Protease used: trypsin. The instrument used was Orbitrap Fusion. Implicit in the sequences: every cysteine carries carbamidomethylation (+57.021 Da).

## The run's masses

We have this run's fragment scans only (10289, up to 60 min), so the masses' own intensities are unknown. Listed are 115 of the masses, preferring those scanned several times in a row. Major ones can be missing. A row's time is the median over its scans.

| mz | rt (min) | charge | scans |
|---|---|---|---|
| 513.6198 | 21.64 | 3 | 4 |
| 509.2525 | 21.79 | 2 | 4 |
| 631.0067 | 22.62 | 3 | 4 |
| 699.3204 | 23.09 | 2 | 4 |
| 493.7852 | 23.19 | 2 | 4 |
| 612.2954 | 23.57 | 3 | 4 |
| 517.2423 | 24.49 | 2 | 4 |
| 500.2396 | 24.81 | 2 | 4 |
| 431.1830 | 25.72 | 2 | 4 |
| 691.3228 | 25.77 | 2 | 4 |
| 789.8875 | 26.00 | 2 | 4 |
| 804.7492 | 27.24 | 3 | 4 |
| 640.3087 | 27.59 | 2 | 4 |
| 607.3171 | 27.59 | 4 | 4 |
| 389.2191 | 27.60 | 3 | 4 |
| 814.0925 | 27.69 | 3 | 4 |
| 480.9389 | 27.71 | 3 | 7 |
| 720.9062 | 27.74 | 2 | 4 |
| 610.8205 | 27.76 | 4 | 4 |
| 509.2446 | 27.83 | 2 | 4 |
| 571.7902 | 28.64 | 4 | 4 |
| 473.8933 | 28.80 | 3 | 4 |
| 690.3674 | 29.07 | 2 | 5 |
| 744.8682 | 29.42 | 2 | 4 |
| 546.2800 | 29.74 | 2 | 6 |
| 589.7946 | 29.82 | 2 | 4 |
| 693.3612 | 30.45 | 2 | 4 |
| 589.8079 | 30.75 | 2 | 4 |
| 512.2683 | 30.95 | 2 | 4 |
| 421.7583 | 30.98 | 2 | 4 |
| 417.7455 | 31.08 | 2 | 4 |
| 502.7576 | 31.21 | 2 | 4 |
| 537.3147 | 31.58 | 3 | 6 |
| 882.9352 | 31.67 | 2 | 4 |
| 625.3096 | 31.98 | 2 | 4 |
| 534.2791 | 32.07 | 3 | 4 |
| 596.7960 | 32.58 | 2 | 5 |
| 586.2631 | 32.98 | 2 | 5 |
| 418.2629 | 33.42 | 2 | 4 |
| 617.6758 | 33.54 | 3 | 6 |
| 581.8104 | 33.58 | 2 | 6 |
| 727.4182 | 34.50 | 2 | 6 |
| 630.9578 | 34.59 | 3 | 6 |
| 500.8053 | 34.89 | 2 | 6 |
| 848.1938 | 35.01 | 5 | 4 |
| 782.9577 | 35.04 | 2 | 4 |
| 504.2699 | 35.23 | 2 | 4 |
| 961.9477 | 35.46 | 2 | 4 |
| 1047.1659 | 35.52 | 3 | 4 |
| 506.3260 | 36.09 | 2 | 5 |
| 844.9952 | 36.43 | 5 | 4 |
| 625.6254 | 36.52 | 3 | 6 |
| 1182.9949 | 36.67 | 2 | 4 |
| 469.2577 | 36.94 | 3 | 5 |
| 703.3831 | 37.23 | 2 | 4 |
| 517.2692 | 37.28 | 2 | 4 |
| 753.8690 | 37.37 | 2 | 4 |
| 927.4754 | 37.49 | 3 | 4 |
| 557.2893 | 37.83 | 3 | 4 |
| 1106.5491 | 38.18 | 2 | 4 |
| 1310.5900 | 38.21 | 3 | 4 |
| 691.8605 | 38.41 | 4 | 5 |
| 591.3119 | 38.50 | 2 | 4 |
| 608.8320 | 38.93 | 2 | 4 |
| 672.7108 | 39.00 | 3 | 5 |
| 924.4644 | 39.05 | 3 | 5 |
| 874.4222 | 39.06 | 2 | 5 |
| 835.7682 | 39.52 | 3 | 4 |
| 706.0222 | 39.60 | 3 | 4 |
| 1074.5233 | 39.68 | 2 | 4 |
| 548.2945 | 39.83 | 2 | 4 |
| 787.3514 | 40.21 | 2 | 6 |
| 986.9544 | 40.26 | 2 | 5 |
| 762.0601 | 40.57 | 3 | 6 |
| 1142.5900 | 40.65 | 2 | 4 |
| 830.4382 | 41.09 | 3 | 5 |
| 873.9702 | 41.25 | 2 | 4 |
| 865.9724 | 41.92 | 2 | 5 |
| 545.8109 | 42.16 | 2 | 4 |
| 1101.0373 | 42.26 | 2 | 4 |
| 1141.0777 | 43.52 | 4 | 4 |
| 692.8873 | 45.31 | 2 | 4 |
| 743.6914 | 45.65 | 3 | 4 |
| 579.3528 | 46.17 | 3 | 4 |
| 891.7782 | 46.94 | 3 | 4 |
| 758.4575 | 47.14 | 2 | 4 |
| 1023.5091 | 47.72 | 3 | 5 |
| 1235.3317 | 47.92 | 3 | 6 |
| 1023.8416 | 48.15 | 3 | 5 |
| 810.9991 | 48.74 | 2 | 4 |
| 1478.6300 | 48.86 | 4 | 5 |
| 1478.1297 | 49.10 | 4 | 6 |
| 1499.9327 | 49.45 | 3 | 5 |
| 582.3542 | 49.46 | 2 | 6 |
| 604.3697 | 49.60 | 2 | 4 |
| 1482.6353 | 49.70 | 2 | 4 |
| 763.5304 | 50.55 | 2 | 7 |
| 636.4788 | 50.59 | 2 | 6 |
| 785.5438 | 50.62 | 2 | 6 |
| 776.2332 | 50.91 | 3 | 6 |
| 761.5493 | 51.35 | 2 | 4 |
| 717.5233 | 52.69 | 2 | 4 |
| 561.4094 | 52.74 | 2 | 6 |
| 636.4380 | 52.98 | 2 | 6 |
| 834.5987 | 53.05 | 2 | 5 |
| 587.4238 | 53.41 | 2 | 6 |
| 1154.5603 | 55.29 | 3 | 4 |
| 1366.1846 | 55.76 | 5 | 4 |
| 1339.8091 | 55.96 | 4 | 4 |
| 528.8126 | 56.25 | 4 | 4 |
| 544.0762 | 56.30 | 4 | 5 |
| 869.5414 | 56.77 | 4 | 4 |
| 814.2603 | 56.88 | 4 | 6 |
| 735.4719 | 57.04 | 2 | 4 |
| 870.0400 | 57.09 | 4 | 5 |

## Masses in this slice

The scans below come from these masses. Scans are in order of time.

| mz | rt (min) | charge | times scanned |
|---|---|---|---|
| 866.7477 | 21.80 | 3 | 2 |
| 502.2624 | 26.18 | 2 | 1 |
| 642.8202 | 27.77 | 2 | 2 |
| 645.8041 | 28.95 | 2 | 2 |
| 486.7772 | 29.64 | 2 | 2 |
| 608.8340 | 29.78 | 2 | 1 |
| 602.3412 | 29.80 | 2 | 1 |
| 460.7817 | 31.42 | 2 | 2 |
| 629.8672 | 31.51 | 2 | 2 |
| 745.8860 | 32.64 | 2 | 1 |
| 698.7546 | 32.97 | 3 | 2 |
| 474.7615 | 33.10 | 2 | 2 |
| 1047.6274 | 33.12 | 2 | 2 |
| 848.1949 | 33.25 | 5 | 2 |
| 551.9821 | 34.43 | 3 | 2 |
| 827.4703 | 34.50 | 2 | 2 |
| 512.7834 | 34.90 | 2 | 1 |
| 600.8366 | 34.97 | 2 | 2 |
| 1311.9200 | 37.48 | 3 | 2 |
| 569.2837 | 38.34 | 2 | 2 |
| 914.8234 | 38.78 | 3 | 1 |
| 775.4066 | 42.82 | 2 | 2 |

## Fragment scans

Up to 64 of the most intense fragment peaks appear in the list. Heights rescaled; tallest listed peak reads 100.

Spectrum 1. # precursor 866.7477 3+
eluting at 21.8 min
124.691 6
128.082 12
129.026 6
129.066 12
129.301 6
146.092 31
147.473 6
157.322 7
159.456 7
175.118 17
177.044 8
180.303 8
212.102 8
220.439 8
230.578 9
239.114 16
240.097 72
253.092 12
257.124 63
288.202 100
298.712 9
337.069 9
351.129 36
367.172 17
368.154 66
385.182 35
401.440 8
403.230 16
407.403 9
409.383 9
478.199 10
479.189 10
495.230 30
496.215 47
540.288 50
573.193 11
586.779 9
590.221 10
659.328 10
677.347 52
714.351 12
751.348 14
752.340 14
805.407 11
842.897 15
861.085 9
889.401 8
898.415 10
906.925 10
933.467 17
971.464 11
Suggested sequence: QQQQQQQQQQQQQQQHHDLR - 0.99
Annotation:
- y1, 175.12
- y2, 288.20
- y3, 403.23
- y4, 540.29
- y5, 677.35
- y6, 805.41
- y7, 933.47
- y10^2+, 659.33
- b2, 257.12
- b3, 385.18
- y9-NH3^2+, 586.78
- y11-H2O^2+, 714.35
- y13-NH3^2+, 842.90
- y14-NH3^2+, 906.93
- b2-H2O, 239.11
- b2-NH3, 240.10
- b3-H2O, 367.17
- b3-NH3, 368.15
- b4-H2O, 495.23
- b4-NH3, 496.22
- b6-H2O, 751.35
- internal HD, 253.09

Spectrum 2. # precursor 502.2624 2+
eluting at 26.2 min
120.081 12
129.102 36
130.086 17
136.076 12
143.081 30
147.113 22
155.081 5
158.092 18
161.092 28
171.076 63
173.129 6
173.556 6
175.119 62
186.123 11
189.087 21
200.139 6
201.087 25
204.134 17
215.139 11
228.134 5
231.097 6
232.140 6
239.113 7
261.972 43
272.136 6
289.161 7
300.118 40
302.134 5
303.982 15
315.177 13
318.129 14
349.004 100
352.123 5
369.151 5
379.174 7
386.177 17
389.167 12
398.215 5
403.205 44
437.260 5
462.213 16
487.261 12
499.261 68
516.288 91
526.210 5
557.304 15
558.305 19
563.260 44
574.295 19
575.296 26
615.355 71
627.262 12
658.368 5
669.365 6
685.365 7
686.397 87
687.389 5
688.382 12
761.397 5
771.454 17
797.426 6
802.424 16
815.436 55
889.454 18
Suggested sequence: STEAVLNNR - 0.99
Annotation:
- y1, 175.12
- y2, 289.16
- y3, 403.21
- y4, 516.29
- y5, 615.36
- y6, 686.40
- y7, 815.44
- b2, 189.09
- b3, 318.13
- b4, 389.17
- y1-NH3, 158.09
- y2-NH3, 272.14
- y3-NH3, 386.18
- y4-NH3, 499.26
- y6-NH3, 669.37
- y7-H2O, 797.43
- b2-H2O, 171.08
- b3-H2O, 300.12
- a2, 161.09
- internal LN-CO, 200.14
- internal EA, 201.09
- internal LN, 228.13
- internal TE, 231.10
- internal TEA, 302.13

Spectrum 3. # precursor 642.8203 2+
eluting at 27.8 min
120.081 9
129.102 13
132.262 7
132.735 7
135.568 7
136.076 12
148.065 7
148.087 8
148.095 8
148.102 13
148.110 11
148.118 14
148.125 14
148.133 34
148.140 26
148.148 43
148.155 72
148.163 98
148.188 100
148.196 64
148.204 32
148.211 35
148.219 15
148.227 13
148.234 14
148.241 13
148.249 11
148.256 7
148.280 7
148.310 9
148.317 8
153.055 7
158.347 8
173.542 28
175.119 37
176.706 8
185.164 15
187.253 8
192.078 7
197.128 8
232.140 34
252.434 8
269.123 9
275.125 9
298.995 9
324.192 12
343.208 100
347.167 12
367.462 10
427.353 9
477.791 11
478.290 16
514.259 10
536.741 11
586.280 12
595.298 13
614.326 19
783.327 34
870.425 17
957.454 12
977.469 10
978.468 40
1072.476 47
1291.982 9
Suggested sequence: LVDSFQHDPAR - 0.99
Annotation:
- y1, 175.12
- y3, 343.21
- y5, 595.30
- y7, 870.43
- y8, 957.45
- y9, 1072.48
- y9^2+, 536.74
- y10^2+, 586.28
- a2, 185.16
- Imm-F, 120.08

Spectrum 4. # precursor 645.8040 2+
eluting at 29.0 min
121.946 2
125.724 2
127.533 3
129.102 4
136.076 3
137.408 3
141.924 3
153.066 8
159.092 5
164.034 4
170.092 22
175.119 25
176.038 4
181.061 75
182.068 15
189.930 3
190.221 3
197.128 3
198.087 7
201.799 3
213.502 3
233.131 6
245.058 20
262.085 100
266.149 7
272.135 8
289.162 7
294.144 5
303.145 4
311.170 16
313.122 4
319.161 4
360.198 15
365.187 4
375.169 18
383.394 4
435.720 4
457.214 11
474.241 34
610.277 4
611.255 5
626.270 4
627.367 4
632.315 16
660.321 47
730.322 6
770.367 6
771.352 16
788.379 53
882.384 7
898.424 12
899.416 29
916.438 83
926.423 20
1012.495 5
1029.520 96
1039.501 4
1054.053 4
Suggested sequence: NM[+15.9949]IQQWNANR - 0.99
Annotation:
- y1, 175.12
- y2, 289.16
- y3, 360.20
- y4, 474.24
- y5, 660.32
- y6, 788.38
- y7, 916.44
- y8, 1029.52
- b2, 262.09
- b3, 375.17
- y2-NH3, 272.14
- y4-NH3, 457.21
- y6-NH3, 771.35
- y7-NH3, 899.42
- y8-NH3, 1012.50
- b2-CH4SO, 198.09
- b2-NH3, 245.06
- b3-CH4SO, 311.17
- Imm-W, 159.09

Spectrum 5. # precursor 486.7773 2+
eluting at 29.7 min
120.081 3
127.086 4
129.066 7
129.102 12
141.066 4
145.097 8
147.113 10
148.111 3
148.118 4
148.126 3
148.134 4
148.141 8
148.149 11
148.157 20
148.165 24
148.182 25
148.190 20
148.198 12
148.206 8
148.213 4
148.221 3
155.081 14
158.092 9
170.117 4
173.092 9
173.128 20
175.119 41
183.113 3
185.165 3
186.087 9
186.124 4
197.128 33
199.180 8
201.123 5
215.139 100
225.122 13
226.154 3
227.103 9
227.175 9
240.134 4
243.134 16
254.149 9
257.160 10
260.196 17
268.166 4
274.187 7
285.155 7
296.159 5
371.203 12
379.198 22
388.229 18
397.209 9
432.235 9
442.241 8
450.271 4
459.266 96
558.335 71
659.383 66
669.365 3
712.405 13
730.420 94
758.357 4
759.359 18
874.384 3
Suggested sequence: ELATVANVR - 0.99
Annotation:
- y1, 175.12
- y2, 274.19
- y3, 388.23
- y4, 459.27
- y5, 558.34
- y6, 659.38
- y7, 730.42
- b2, 243.13
- y1-NH3, 158.09
- y2-NH3, 257.16
- y3-NH3, 371.20
- y4-NH3, 442.24
- y7-H2O, 712.41
- b2-H2O, 225.12
- b3-H2O, 296.16
- b4-H2O, 397.21
- a2, 215.14
- internal AT-CO, 145.10
- internal AT-H2O, 155.08
- internal AT, 173.09
- internal TV-CO, 173.13
- internal TV-H2O, 183.11
- internal AN, 186.09
- internal TV, 201.12
- internal VAN, 285.16

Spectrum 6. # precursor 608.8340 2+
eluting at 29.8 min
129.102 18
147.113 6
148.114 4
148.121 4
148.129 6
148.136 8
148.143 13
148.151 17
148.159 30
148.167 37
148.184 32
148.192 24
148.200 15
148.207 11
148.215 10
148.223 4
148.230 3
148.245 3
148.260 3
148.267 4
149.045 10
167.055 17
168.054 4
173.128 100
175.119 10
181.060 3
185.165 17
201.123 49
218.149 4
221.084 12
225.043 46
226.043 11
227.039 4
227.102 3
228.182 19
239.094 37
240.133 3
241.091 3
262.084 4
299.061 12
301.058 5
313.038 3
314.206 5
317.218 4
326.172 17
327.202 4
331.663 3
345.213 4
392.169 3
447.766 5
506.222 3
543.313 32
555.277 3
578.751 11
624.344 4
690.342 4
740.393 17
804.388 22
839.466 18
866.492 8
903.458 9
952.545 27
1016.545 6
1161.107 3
Suggested sequence: TVIVNM[+15.9949]PEVAK - 0.99
Annotation:
- y1, 147.11
- y2, 218.15
- y3, 317.22
- y5, 543.31
- y6, 690.34
- y7, 804.39
- y8, 903.46
- y9, 1016.55
- b2, 201.12
- b3, 314.21
- y1-H2O, 129.10
- y7-CH4SO, 740.39
- y8-CH4SO, 839.47
- y9-CH4SO, 952.55
- a2, 173.13
- internal PEV, 326.17
- internal IVN, 327.20

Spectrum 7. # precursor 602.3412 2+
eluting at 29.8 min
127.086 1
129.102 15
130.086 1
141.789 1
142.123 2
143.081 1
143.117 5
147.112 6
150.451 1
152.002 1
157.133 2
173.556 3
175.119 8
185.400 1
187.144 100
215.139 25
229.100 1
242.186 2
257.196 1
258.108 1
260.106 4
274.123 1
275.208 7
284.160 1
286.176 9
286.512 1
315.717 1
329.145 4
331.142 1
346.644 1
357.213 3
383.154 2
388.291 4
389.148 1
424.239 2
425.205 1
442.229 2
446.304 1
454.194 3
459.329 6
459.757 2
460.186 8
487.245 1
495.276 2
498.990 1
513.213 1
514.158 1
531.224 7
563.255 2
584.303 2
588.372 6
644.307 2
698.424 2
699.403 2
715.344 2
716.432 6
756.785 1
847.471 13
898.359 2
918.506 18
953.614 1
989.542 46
Suggested sequence: TIAAMQEALKK - 0.99
Annotation:
- y1, 147.11
- y2, 275.21
- y3, 388.29
- y4, 459.33
- y5, 588.37
- y6, 716.43
- y7, 847.47
- y7^2+, 424.24
- y8, 918.51
- y8^2+, 459.76
- y9, 989.54
- y9^2+, 495.28
- b2, 215.14
- b3, 286.18
- b4, 357.21
- y1-H2O, 129.10
- y1-NH3, 130.09
- y2-H2O, 257.20
- y6-H2O, 698.42
- y6-NH3, 699.40
- a2, 187.14
- internal AA, 143.08
- internal LK, 242.19
- internal QE, 258.11
- internal MQ, 260.11
- internal AAM, 274.12
- internal QEA, 329.15
- internal AMQ, 331.14
- internal MQE, 389.15
- internal QEAL, 442.23
- internal AMQE, 460.19

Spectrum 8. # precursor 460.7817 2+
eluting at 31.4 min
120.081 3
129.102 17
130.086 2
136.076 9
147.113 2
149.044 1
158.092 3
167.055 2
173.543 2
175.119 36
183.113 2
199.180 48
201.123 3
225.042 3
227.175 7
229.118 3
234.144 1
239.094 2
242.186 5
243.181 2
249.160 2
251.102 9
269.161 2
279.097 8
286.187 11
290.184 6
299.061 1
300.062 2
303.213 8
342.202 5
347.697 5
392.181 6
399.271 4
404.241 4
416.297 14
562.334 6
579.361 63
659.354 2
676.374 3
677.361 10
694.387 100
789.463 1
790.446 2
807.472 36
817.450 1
Suggested sequence: IIDYIRK - 0.99
Annotation:
- y1, 147.11
- y2, 303.21
- y3, 416.30
- y4, 579.36
- y4^2+, 290.18
- y5, 694.39
- y5^2+, 347.70
- y6, 807.47
- y6^2+, 404.24
- b2, 227.18
- b3, 342.20
- y1-H2O, 129.10
- y1-NH3, 130.09
- y2-NH3, 286.19
- y3-NH3, 399.27
- y4-NH3, 562.33
- y5-H2O, 676.37
- y5-NH3, 677.36
- y6-H2O, 789.46
- y6-NH3, 790.45
- a2, 199.18
- internal ID-CO, 201.12
- internal ID, 229.12
- internal DY-CO, 251.10
- internal DY, 279.10
- internal IDY, 392.18
- Imm-Y, 136.08

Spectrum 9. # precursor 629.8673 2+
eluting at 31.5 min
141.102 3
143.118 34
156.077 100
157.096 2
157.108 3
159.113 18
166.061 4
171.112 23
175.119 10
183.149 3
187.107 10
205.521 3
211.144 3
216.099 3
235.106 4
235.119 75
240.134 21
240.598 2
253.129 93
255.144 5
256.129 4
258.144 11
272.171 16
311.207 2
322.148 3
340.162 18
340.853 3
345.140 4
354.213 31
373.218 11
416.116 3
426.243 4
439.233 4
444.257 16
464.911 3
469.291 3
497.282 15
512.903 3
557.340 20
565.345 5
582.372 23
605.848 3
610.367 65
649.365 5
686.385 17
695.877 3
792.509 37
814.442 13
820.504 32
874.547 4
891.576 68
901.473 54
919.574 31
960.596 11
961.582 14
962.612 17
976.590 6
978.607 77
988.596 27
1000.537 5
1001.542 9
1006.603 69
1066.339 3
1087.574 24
Suggested sequence: RPTAAIPIVSPH - 0.99
Annotation:
- y1, 156.08
- y2, 253.13
- y3, 340.16
- y4, 439.23
- y6, 649.37
- b4, 426.24
- b5, 497.28
- b6, 610.37
- b7^2+, 354.21
- b8, 820.50
- b9, 919.57
- b10, 1006.60
- y2-H2O, 235.12
- y3-H2O, 322.15
- b10-H2O, 988.60
- a5, 469.29
- a6, 582.37
- a8, 792.51
- a9, 891.58
- a10, 978.61
- internal VS-CO, 159.11
- internal IP-CO, 183.15
- internal VS, 187.11
- internal IP, 211.14

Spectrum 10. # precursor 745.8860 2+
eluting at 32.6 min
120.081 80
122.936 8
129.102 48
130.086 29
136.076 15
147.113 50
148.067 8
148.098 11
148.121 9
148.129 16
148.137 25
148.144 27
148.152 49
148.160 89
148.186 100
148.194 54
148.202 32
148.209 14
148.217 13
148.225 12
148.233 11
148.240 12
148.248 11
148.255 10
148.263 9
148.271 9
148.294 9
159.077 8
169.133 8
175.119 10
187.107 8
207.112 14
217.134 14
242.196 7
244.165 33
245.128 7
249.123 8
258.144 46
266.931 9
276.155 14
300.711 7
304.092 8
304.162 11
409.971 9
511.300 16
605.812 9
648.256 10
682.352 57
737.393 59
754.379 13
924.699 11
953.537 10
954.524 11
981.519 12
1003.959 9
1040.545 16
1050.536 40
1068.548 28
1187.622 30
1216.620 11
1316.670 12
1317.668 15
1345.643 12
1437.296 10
Suggested sequence: TGPVRPEPFSFEK - 0.99
Annotation:
- y1, 147.11
- y2, 276.16
- y6, 754.38
- b2, 159.08
- b5, 511.30
- b7, 737.39
- b9, 981.52
- b10, 1068.55
- y1-H2O, 129.10
- y1-NH3, 130.09
- y2-H2O, 258.14
- b10-H2O, 1050.54
- Imm-F, 120.08

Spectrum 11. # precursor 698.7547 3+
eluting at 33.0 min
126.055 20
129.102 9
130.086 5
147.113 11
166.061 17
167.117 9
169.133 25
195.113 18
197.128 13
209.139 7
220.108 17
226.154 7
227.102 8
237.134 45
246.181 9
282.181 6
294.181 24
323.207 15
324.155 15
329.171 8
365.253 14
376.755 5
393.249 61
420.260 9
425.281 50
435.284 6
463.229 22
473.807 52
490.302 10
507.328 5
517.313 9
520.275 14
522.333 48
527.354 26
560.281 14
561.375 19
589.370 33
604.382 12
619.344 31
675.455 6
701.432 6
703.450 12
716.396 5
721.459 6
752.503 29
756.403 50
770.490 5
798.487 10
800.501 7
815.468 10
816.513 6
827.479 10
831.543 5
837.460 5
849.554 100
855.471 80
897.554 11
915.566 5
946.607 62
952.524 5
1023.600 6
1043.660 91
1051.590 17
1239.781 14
Suggested sequence: VHPEPPVVPVPPPPKPAIVK - 0.99
Annotation:
- y1, 147.11
- y2, 246.18
- y5, 527.35
- y7, 752.50
- y7^2+, 376.76
- y8, 849.55
- y8^2+, 425.28
- y9, 946.61
- y9^2+, 473.81
- y10, 1043.66
- y10^2+, 522.33
- y12, 1239.78
- y16^2+, 816.51
- b2, 237.13
- b4, 463.23
- b5, 560.28
- b6^2+, 329.17
- b7, 756.40
- b8, 855.47
- b9, 952.52
- b10, 1051.59
- y1-H2O, 129.10
- y1-NH3, 130.09
- b8-H2O, 837.46
- a2, 209.14
- a8, 827.48
- a10, 1023.60
- internal PP-CO, 167.12
- internal PV-CO, 169.13
- internal PP, 195.11
- internal PV, 197.13
- internal PK, 226.15
- internal PE, 227.10
- internal PAI, 282.18
- internal PPV, 294.18
- internal PPK, 323.21
- internal PEP, 324.16
- internal PPVV, 393.25
- internal PPPK, 420.26
- internal PPVVP, 490.30
- internal PKPAI, 507.33
- internal PPPPK, 517.31
- internal PEPPV, 520.28
- internal PPVVPV, 589.37
- internal PPKPAI, 604.38
- internal PEPPVV, 619.34

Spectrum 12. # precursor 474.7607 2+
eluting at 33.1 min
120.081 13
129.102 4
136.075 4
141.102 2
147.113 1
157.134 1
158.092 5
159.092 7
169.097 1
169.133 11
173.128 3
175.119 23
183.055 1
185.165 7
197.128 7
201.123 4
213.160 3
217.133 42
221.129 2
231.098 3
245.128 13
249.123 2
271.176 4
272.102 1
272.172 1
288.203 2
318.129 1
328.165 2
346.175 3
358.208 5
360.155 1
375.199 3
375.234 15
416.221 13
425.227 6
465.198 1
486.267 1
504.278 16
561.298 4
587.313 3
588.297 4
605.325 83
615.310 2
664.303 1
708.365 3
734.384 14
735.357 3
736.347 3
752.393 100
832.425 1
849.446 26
Suggested sequence: VPFTESLR - 0.99
Annotation:
- y1, 175.12
- y2, 288.20
- y3, 375.23
- y4, 504.28
- y5, 605.33
- y6, 752.39
- y7, 849.45
- y7^2+, 425.23
- b2, 197.13
- y1-NH3, 158.09
- y2-NH3, 271.18
- y3-NH3, 358.21
- y4-H2O, 486.27
- y5-H2O, 587.31
- y5-NH3, 588.30
- y6-H2O, 734.38
- y7-NH3, 832.43
- y7-H2O^2+, 416.22
- a2, 169.13
- internal SL-CO, 173.13
- internal SL, 201.12
- internal PF-CO, 217.13
- internal FT-CO, 221.13
- internal TE, 231.10
- internal PF, 245.13
- internal FT, 249.12
- internal TES, 318.13
- internal PFT-H2O, 328.17
- internal PFT, 346.18
- internal FTES, 465.20
- Imm-F, 120.08

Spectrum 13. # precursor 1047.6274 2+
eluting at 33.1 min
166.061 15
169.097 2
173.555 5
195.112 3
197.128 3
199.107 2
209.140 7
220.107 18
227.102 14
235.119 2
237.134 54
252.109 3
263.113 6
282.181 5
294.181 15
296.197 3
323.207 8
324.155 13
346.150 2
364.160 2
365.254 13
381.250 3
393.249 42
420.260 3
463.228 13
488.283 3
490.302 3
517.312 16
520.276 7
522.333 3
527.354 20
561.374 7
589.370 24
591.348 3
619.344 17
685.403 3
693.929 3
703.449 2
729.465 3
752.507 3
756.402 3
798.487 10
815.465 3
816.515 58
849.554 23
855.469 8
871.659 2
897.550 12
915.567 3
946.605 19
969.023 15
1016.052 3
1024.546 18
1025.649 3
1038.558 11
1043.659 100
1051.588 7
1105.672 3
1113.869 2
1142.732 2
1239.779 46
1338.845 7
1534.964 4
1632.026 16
Same neutral mass as scan 11, in a different charge state and at about the same time. Recurring here: that scan's y5, y7, y8, y9, y10, y10^2+, y12 and y16^2+.
Suggested sequence: VHPEPPVVPVPPPPKPAIVK - 0.99
Annotation:
- y5, 527.35
- y7, 752.51
- y8, 849.55
- y9, 946.61
- y10, 1043.66
- y10^2+, 522.33
- y11, 1142.73
- y12, 1239.78
- y13, 1338.85
- y15, 1534.96
- y16, 1632.03
- y16^2+, 816.52
- b2, 237.13
- b4, 463.23
- b7, 756.40
- b8, 855.47
- b10, 1051.59
- a2, 209.14
- internal PA, 169.10
- internal PP, 195.11
- internal PV, 197.13
- internal PE-CO, 199.11
- internal PE, 227.10
- internal HP, 235.12
- internal PAI, 282.18
- internal PPV, 294.18
- internal PVV, 296.20
- internal PPK, 323.21
- internal PEP, 324.16
- internal HPE-H2O, 346.15
- internal HPE, 364.16
- internal PAIV, 381.25
- internal PPVV, 393.25
- internal PPPK, 420.26
- internal PVPPP, 488.28
- internal PPVVP, 490.30
- internal PPPPK, 517.31
- internal PEPPV, 520.28
- internal PPVVPV, 589.37
- internal PEPPVV, 619.34

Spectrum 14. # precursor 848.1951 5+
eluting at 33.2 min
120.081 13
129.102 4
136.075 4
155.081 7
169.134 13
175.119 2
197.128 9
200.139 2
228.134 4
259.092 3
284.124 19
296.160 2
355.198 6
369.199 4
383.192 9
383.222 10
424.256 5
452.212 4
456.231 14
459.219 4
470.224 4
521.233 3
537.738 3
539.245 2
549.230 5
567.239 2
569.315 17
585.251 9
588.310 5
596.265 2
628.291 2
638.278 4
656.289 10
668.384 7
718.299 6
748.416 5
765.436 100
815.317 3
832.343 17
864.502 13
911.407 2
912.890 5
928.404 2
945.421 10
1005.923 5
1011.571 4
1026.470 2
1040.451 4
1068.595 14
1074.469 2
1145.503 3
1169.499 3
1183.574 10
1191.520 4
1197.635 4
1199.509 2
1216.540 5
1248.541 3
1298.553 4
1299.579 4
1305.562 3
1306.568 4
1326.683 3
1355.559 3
Suggested sequence: GSDSNKENIEAAPGEVSDAPPTKQDDEEEEGFVPVISHGR - 0.90
Annotation:
- y1, 175.12
- y3, 369.20
- y4, 456.23
- y5, 569.32
- y6, 668.38
- y7, 765.44
- y7^2+, 383.22
- y8, 864.50
- y9, 1011.57
- y10, 1068.60
- y11, 1197.64
- y12, 1326.68
- y21^2+, 1183.57
- b7, 718.30
- b8, 832.34
- b9, 945.42
- b10, 1074.47
- b10^2+, 537.74
- b11, 1145.50
- b12, 1216.54
- y7-NH3, 748.42
- b8-NH3, 815.32
- b9-NH3, 928.40
- b12-NH3, 1199.51
- internal PG, 155.08
- internal VP-CO, 169.13
- internal VP, 197.13
- internal NI-CO, 200.14
- internal NI, 228.13
- internal EE, 259.09
- internal PGE, 284.12
- internal PPT, 296.16
- internal PGEV, 383.19
- internal PPTK, 424.26
- internal SNKE, 459.22
- internal PGEVS, 470.22
- internal PGEVSD, 585.25
- Imm-F, 120.08

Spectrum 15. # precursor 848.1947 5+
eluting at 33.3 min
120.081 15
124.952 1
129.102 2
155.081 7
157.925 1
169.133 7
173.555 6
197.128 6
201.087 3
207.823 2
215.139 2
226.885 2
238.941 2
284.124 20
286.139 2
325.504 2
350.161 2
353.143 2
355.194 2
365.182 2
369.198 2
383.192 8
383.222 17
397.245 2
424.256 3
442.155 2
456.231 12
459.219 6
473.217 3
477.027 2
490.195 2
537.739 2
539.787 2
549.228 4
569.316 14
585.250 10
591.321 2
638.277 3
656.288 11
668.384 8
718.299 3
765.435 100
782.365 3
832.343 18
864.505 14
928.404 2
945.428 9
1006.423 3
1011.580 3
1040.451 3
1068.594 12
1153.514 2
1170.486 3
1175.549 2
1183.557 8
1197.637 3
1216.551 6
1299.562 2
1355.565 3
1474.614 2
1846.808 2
Same precursor as scan 14 and at about the same time. The peaks in common include scan 14's y6, y7, y7^2+, y8, y9, y10, y11 and y21^2+.
Suggested sequence: GSDSNKENIEAAPGEVSDAPPTKQDDEEEEGFVPVISHGR - 0.90
Annotation:
- y3, 369.20
- y4, 456.23
- y5, 569.32
- y6, 668.38
- y7, 765.44
- y7^2+, 383.22
- y8, 864.51
- y9, 1011.58
- y10, 1068.59
- y11, 1197.64
- y21^2+, 1183.56
- b7, 718.30
- b8, 832.34
- b9, 945.43
- b9^2+, 473.22
- b10^2+, 537.74
- b12, 1216.55
- b9-NH3, 928.40
- internal PG, 155.08
- internal VP-CO, 169.13
- internal VP, 197.13
- internal EA, 201.09
- internal PGE, 284.12
- internal GEV, 286.14
- internal PGEV, 383.19
- internal PVIS, 397.25
- internal PPTK, 424.26
- internal SNKE, 459.22
- internal PGEVSD, 585.25
- internal PVISHG, 591.32
- Imm-F, 120.08

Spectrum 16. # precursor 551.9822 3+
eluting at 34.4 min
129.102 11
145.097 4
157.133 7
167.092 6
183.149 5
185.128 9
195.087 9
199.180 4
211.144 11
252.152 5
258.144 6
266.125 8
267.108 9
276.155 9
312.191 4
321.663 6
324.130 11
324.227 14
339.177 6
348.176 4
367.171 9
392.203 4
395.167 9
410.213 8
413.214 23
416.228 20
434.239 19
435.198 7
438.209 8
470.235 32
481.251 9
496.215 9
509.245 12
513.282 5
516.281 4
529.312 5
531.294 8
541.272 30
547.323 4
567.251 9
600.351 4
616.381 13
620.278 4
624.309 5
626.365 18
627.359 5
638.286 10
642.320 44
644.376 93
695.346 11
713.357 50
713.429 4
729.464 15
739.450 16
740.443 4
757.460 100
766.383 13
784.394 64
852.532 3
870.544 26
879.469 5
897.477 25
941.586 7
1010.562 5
Suggested sequence: KGFTPLILAATAGHEK - 0.99
Annotation:
- y2, 276.16
- y3, 413.21
- y4, 470.24
- y5, 541.27
- y6, 642.32
- y6^2+, 321.66
- y7, 713.36
- y8, 784.39
- y9, 897.48
- y10, 1010.56
- b4, 434.24
- b5, 531.29
- b6, 644.38
- b7, 757.46
- b8, 870.54
- b9, 941.59
- y1-H2O, 129.10
- y2-H2O, 258.14
- y6-H2O, 624.31
- y7-H2O, 695.35
- y7-H2O^2+, 348.18
- y8-H2O, 766.38
- y9-H2O, 879.47
- b4-H2O, 416.23
- b5-H2O, 513.28
- b6-H2O, 626.37
- b7-H2O, 739.45
- b8-H2O, 852.53
- a6, 616.38
- a7, 729.46
- internal LA-CO, 157.13
- internal GH-CO, 167.09
- internal PL-CO, 183.15
- internal LA, 185.13
- internal GH, 195.09
- internal PL, 211.14
- internal AGH, 266.13
- internal HE, 267.11
- internal TPL, 312.19
- internal GHE, 324.13
- internal PLI, 324.23
- internal TAGH, 367.17
- internal AGHE, 395.17

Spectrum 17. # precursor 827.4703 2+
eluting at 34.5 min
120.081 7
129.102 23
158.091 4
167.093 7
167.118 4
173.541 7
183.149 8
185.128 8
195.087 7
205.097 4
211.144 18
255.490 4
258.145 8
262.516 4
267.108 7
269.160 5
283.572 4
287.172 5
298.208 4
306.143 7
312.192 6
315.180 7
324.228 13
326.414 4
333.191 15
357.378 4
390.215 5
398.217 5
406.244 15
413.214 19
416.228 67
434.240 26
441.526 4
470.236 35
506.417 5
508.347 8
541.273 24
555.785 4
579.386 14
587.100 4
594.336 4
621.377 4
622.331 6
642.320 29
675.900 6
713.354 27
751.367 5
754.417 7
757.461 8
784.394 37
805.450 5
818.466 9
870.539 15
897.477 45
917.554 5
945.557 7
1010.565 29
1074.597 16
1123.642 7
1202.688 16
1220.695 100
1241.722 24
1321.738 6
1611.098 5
Same neutral mass as scan 16, in a different charge state and at about the same time. The peaks in common include scan 16's y3, y4, y5, y6, y7, y8, y9 and y10.
Suggested sequence: KGFTPLILAATAGHEK - 0.99
Annotation:
- y3, 413.21
- y4, 470.24
- y5, 541.27
- y6, 642.32
- y7, 713.35
- y8, 784.39
- y9, 897.48
- y10, 1010.57
- y11, 1123.64
- y12, 1220.70
- y13, 1321.74
- b3, 333.19
- b4, 434.24
- b7, 757.46
- b8, 870.54
- b13, 1241.72
- b15^2+, 754.42
- y1-H2O, 129.10
- y2-H2O, 258.15
- y12-H2O, 1202.69
- b3-H2O, 315.18
- b4-H2O, 416.23
- a4, 406.24
- prec-H2O^2+, 818.47
- internal GH-CO, 167.09
- internal PL-CO, 183.15
- internal LA, 185.13
- internal GH, 195.09
- internal GF, 205.10
- internal PL, 211.14
- internal HE, 267.11
- internal GFT, 306.14
- internal TPL, 312.19
- internal PLI, 324.23
- internal PLILA, 508.35
- internal PLILAA, 579.39
- Imm-F, 120.08

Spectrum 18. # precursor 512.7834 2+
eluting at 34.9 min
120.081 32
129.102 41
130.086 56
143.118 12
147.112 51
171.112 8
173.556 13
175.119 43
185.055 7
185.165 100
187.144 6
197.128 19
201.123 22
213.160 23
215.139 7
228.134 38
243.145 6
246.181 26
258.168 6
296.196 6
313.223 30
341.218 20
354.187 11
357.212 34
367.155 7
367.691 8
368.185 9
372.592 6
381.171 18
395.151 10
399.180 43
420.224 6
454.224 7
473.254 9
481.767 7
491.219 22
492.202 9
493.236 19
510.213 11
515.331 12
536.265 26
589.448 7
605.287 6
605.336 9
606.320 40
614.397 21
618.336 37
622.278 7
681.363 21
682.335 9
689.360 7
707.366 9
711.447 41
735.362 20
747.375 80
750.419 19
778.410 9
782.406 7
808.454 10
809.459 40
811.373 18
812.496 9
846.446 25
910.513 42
Suggested sequence: none found

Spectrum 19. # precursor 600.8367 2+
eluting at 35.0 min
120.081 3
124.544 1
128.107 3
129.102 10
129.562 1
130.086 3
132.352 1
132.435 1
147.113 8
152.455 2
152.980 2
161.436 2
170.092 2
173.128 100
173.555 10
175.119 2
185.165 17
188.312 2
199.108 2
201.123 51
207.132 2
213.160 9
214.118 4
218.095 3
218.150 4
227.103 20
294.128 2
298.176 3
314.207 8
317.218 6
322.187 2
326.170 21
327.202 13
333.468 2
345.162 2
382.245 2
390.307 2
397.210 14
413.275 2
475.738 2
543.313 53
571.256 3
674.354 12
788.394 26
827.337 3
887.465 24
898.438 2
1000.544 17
Relative to scan 6, the neutral mass is about 15.99 Da lighter. Shared peaks include that scan's b2, b3, y1, y2, y3 and y5. Shifted by that mass: that scan's y6 to 674.35, y7 to 788.39, y8 to 887.47, y9 to 1000.54.
Suggested sequence: TVIVNMPEVAK - 0.99
Annotation:
- y1, 147.11
- y2, 218.15
- y3, 317.22
- y5, 543.31
- y6, 674.35
- y7, 788.39
- y8, 887.47
- y9, 1000.54
- b2, 201.12
- b3, 314.21
- b4, 413.28
- y1-H2O, 129.10
- y1-NH3, 130.09
- a2, 173.13
- internal VI-CO, 185.17
- internal PE-CO, 199.11
- internal VI, 213.16
- internal VN, 214.12
- internal PE, 227.10
- internal PEV, 326.17
- internal IVN, 327.20
- internal PEVA, 397.21

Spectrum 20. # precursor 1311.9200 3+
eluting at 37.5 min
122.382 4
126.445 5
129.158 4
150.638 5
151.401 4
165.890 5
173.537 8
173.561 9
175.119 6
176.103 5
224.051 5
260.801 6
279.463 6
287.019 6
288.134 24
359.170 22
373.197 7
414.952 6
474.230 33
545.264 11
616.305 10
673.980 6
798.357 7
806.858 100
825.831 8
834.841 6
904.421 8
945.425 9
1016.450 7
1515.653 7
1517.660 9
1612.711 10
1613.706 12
Suggested sequence: unidentified

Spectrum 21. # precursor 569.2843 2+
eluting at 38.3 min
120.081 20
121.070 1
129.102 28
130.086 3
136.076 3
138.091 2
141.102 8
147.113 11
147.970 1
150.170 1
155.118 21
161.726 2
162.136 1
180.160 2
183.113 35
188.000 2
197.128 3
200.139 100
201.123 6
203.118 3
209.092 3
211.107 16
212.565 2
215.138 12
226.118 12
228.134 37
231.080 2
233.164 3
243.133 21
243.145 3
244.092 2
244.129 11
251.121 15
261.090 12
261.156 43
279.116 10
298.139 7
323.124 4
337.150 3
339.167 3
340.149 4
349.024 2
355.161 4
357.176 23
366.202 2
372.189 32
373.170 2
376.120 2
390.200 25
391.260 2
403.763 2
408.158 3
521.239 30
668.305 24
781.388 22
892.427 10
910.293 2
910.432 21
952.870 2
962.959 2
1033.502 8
Suggested sequence: NLELFMENK - 0.99
Annotation:
- y1, 147.11
- y2, 261.16
- y3, 390.20
- y4, 521.24
- y5, 668.31
- y6, 781.39
- y7, 910.43
- b2, 228.13
- b3, 357.18
- y1-H2O, 129.10
- y1-NH3, 130.09
- y2-H2O, 243.15
- y2-NH3, 244.13
- y3-H2O, 372.19
- y3-NH3, 373.17
- y7-H2O, 892.43
- b2-NH3, 211.11
- b3-H2O, 339.17
- b3-NH3, 340.15
- a2, 200.14
- internal LE-CO, 215.14
- internal LE, 243.13
- internal EN, 244.09
- internal FM-CO, 251.12
- internal ME, 261.09
- internal FM, 279.12
- internal FME, 408.16
- Imm-F, 120.08

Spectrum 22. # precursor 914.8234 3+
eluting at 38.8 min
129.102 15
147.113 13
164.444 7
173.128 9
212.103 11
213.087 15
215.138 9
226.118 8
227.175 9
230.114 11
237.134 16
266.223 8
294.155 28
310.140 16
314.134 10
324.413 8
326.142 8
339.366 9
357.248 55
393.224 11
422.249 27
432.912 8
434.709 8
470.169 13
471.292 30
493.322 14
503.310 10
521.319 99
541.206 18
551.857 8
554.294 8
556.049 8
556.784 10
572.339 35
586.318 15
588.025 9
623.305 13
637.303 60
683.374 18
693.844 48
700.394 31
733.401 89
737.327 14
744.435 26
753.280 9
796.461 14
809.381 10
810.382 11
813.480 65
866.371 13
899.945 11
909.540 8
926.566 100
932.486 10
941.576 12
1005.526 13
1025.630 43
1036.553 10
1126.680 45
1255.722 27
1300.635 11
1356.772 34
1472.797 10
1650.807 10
Suggested sequence: KGVHVPDPPDCALTETVLIQTNPLK - 0.99
Annotation:
- y1, 147.11
- y3, 357.25
- y4, 471.29
- y5, 572.34
- y6, 700.39
- y7, 813.48
- y8, 926.57
- y9, 1025.63
- y10, 1126.68
- y11, 1255.72
- y12, 1356.77
- y18^2+, 1005.53
- b4, 422.25
- b5, 521.32
- b7, 733.40
- b12^2+, 637.30
- b13^2+, 693.84
- y1-H2O, 129.10
- y6-NH3, 683.37
- y7-NH3, 796.46
- y8-NH3, 909.54
- b5-H2O, 503.31
- b17-H2O^2+, 899.95
- a5, 493.32
- internal NP, 212.10
- internal PD, 213.09
- internal LT, 215.14
- internal LI, 227.18
- internal QT, 230.11
- internal VH, 237.13
- internal GVH, 294.16
- internal PDP, 310.14
- internal GVHV, 393.22
- internal PPDC, 470.17
- internal PPDCA, 541.21

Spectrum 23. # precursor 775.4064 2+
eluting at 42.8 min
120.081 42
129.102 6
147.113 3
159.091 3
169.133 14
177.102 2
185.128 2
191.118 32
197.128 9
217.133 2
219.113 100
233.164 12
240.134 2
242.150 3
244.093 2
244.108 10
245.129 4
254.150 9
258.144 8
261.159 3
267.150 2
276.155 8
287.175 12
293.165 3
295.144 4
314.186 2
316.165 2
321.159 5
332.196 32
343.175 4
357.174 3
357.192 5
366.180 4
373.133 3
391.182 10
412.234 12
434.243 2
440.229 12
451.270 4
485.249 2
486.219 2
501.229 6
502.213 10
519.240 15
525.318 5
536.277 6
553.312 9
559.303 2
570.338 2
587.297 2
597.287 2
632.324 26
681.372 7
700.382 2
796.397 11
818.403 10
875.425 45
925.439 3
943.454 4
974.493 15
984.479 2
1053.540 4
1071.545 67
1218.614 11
Suggested sequence: FALFPVGWLQDEK - 0.99
Annotation:
- y1, 147.11
- y2, 276.16
- y3, 391.18
- y4, 519.24
- y5, 632.32
- y6, 818.40
- y7, 875.43
- y8, 974.49
- y9, 1071.55
- y9^2+, 536.28
- y10, 1218.61
- b2, 219.11
- b3, 332.20
- y1-H2O, 129.10
- y2-H2O, 258.14
- y4-H2O, 501.23
- y4-NH3, 502.21
- y9-H2O, 1053.54
- b3-H2O, 314.19
- a2, 191.12
- internal PV-CO, 169.13
- internal AL, 185.13
- internal PV, 197.13
- internal FP-CO, 217.13
- internal LF-CO, 233.16
- internal LQ, 242.15
- internal QD, 244.09
- internal GW, 244.11
- internal FP, 245.13
- internal PVG, 254.15
- internal LF, 261.16
- internal VGW, 343.18
- internal LQD, 357.17
- internal GWL, 357.19
- internal QDE, 373.13
- internal PVGW, 440.23
- internal GWLQ, 485.25
- internal LQDE, 486.22
- internal PVGWL, 553.31
- internal PVGWLQ, 681.37
- Imm-F, 120.08
- Imm-W, 159.09

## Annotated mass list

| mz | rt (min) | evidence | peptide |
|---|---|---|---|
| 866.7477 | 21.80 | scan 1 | QQQQQQQQQQQQQQQHHDLR |
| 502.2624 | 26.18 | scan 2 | STEAVLNNR |
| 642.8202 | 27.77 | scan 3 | LVDSFQHDPAR |
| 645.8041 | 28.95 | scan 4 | NM[+15.9949]IQQWNANR |
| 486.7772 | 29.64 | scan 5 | ELATVANVR |
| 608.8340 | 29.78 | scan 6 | TVIVNM[+15.9949]PEVAK |
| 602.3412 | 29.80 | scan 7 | TIAAMQEALKK |
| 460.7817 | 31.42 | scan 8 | IIDYIRK |
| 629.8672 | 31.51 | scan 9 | RPTAAIPIVSPH |
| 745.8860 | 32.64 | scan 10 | TGPVRPEPFSFEK |
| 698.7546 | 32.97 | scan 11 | VHPEPPVVPVPPPPKPAIVK |
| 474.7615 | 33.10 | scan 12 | VPFTESLR |
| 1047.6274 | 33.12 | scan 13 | VHPEPPVVPVPPPPKPAIVK |
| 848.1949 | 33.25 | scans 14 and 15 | GSDSNKENIEAAPGEVSDAPPTKQDDEEEEGFVPVISHGR |
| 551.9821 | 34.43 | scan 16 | KGFTPLILAATAGHEK |
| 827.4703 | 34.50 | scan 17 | KGFTPLILAATAGHEK |
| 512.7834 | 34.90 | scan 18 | not assigned |
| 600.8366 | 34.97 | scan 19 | TVIVNMPEVAK |
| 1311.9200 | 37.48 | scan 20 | not assigned |
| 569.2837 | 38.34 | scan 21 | NLELFMENK |
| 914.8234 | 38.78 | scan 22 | KGVHVPDPPDCALTETVLIQTNPLK |
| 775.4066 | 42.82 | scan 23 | FALFPVGWLQDEK |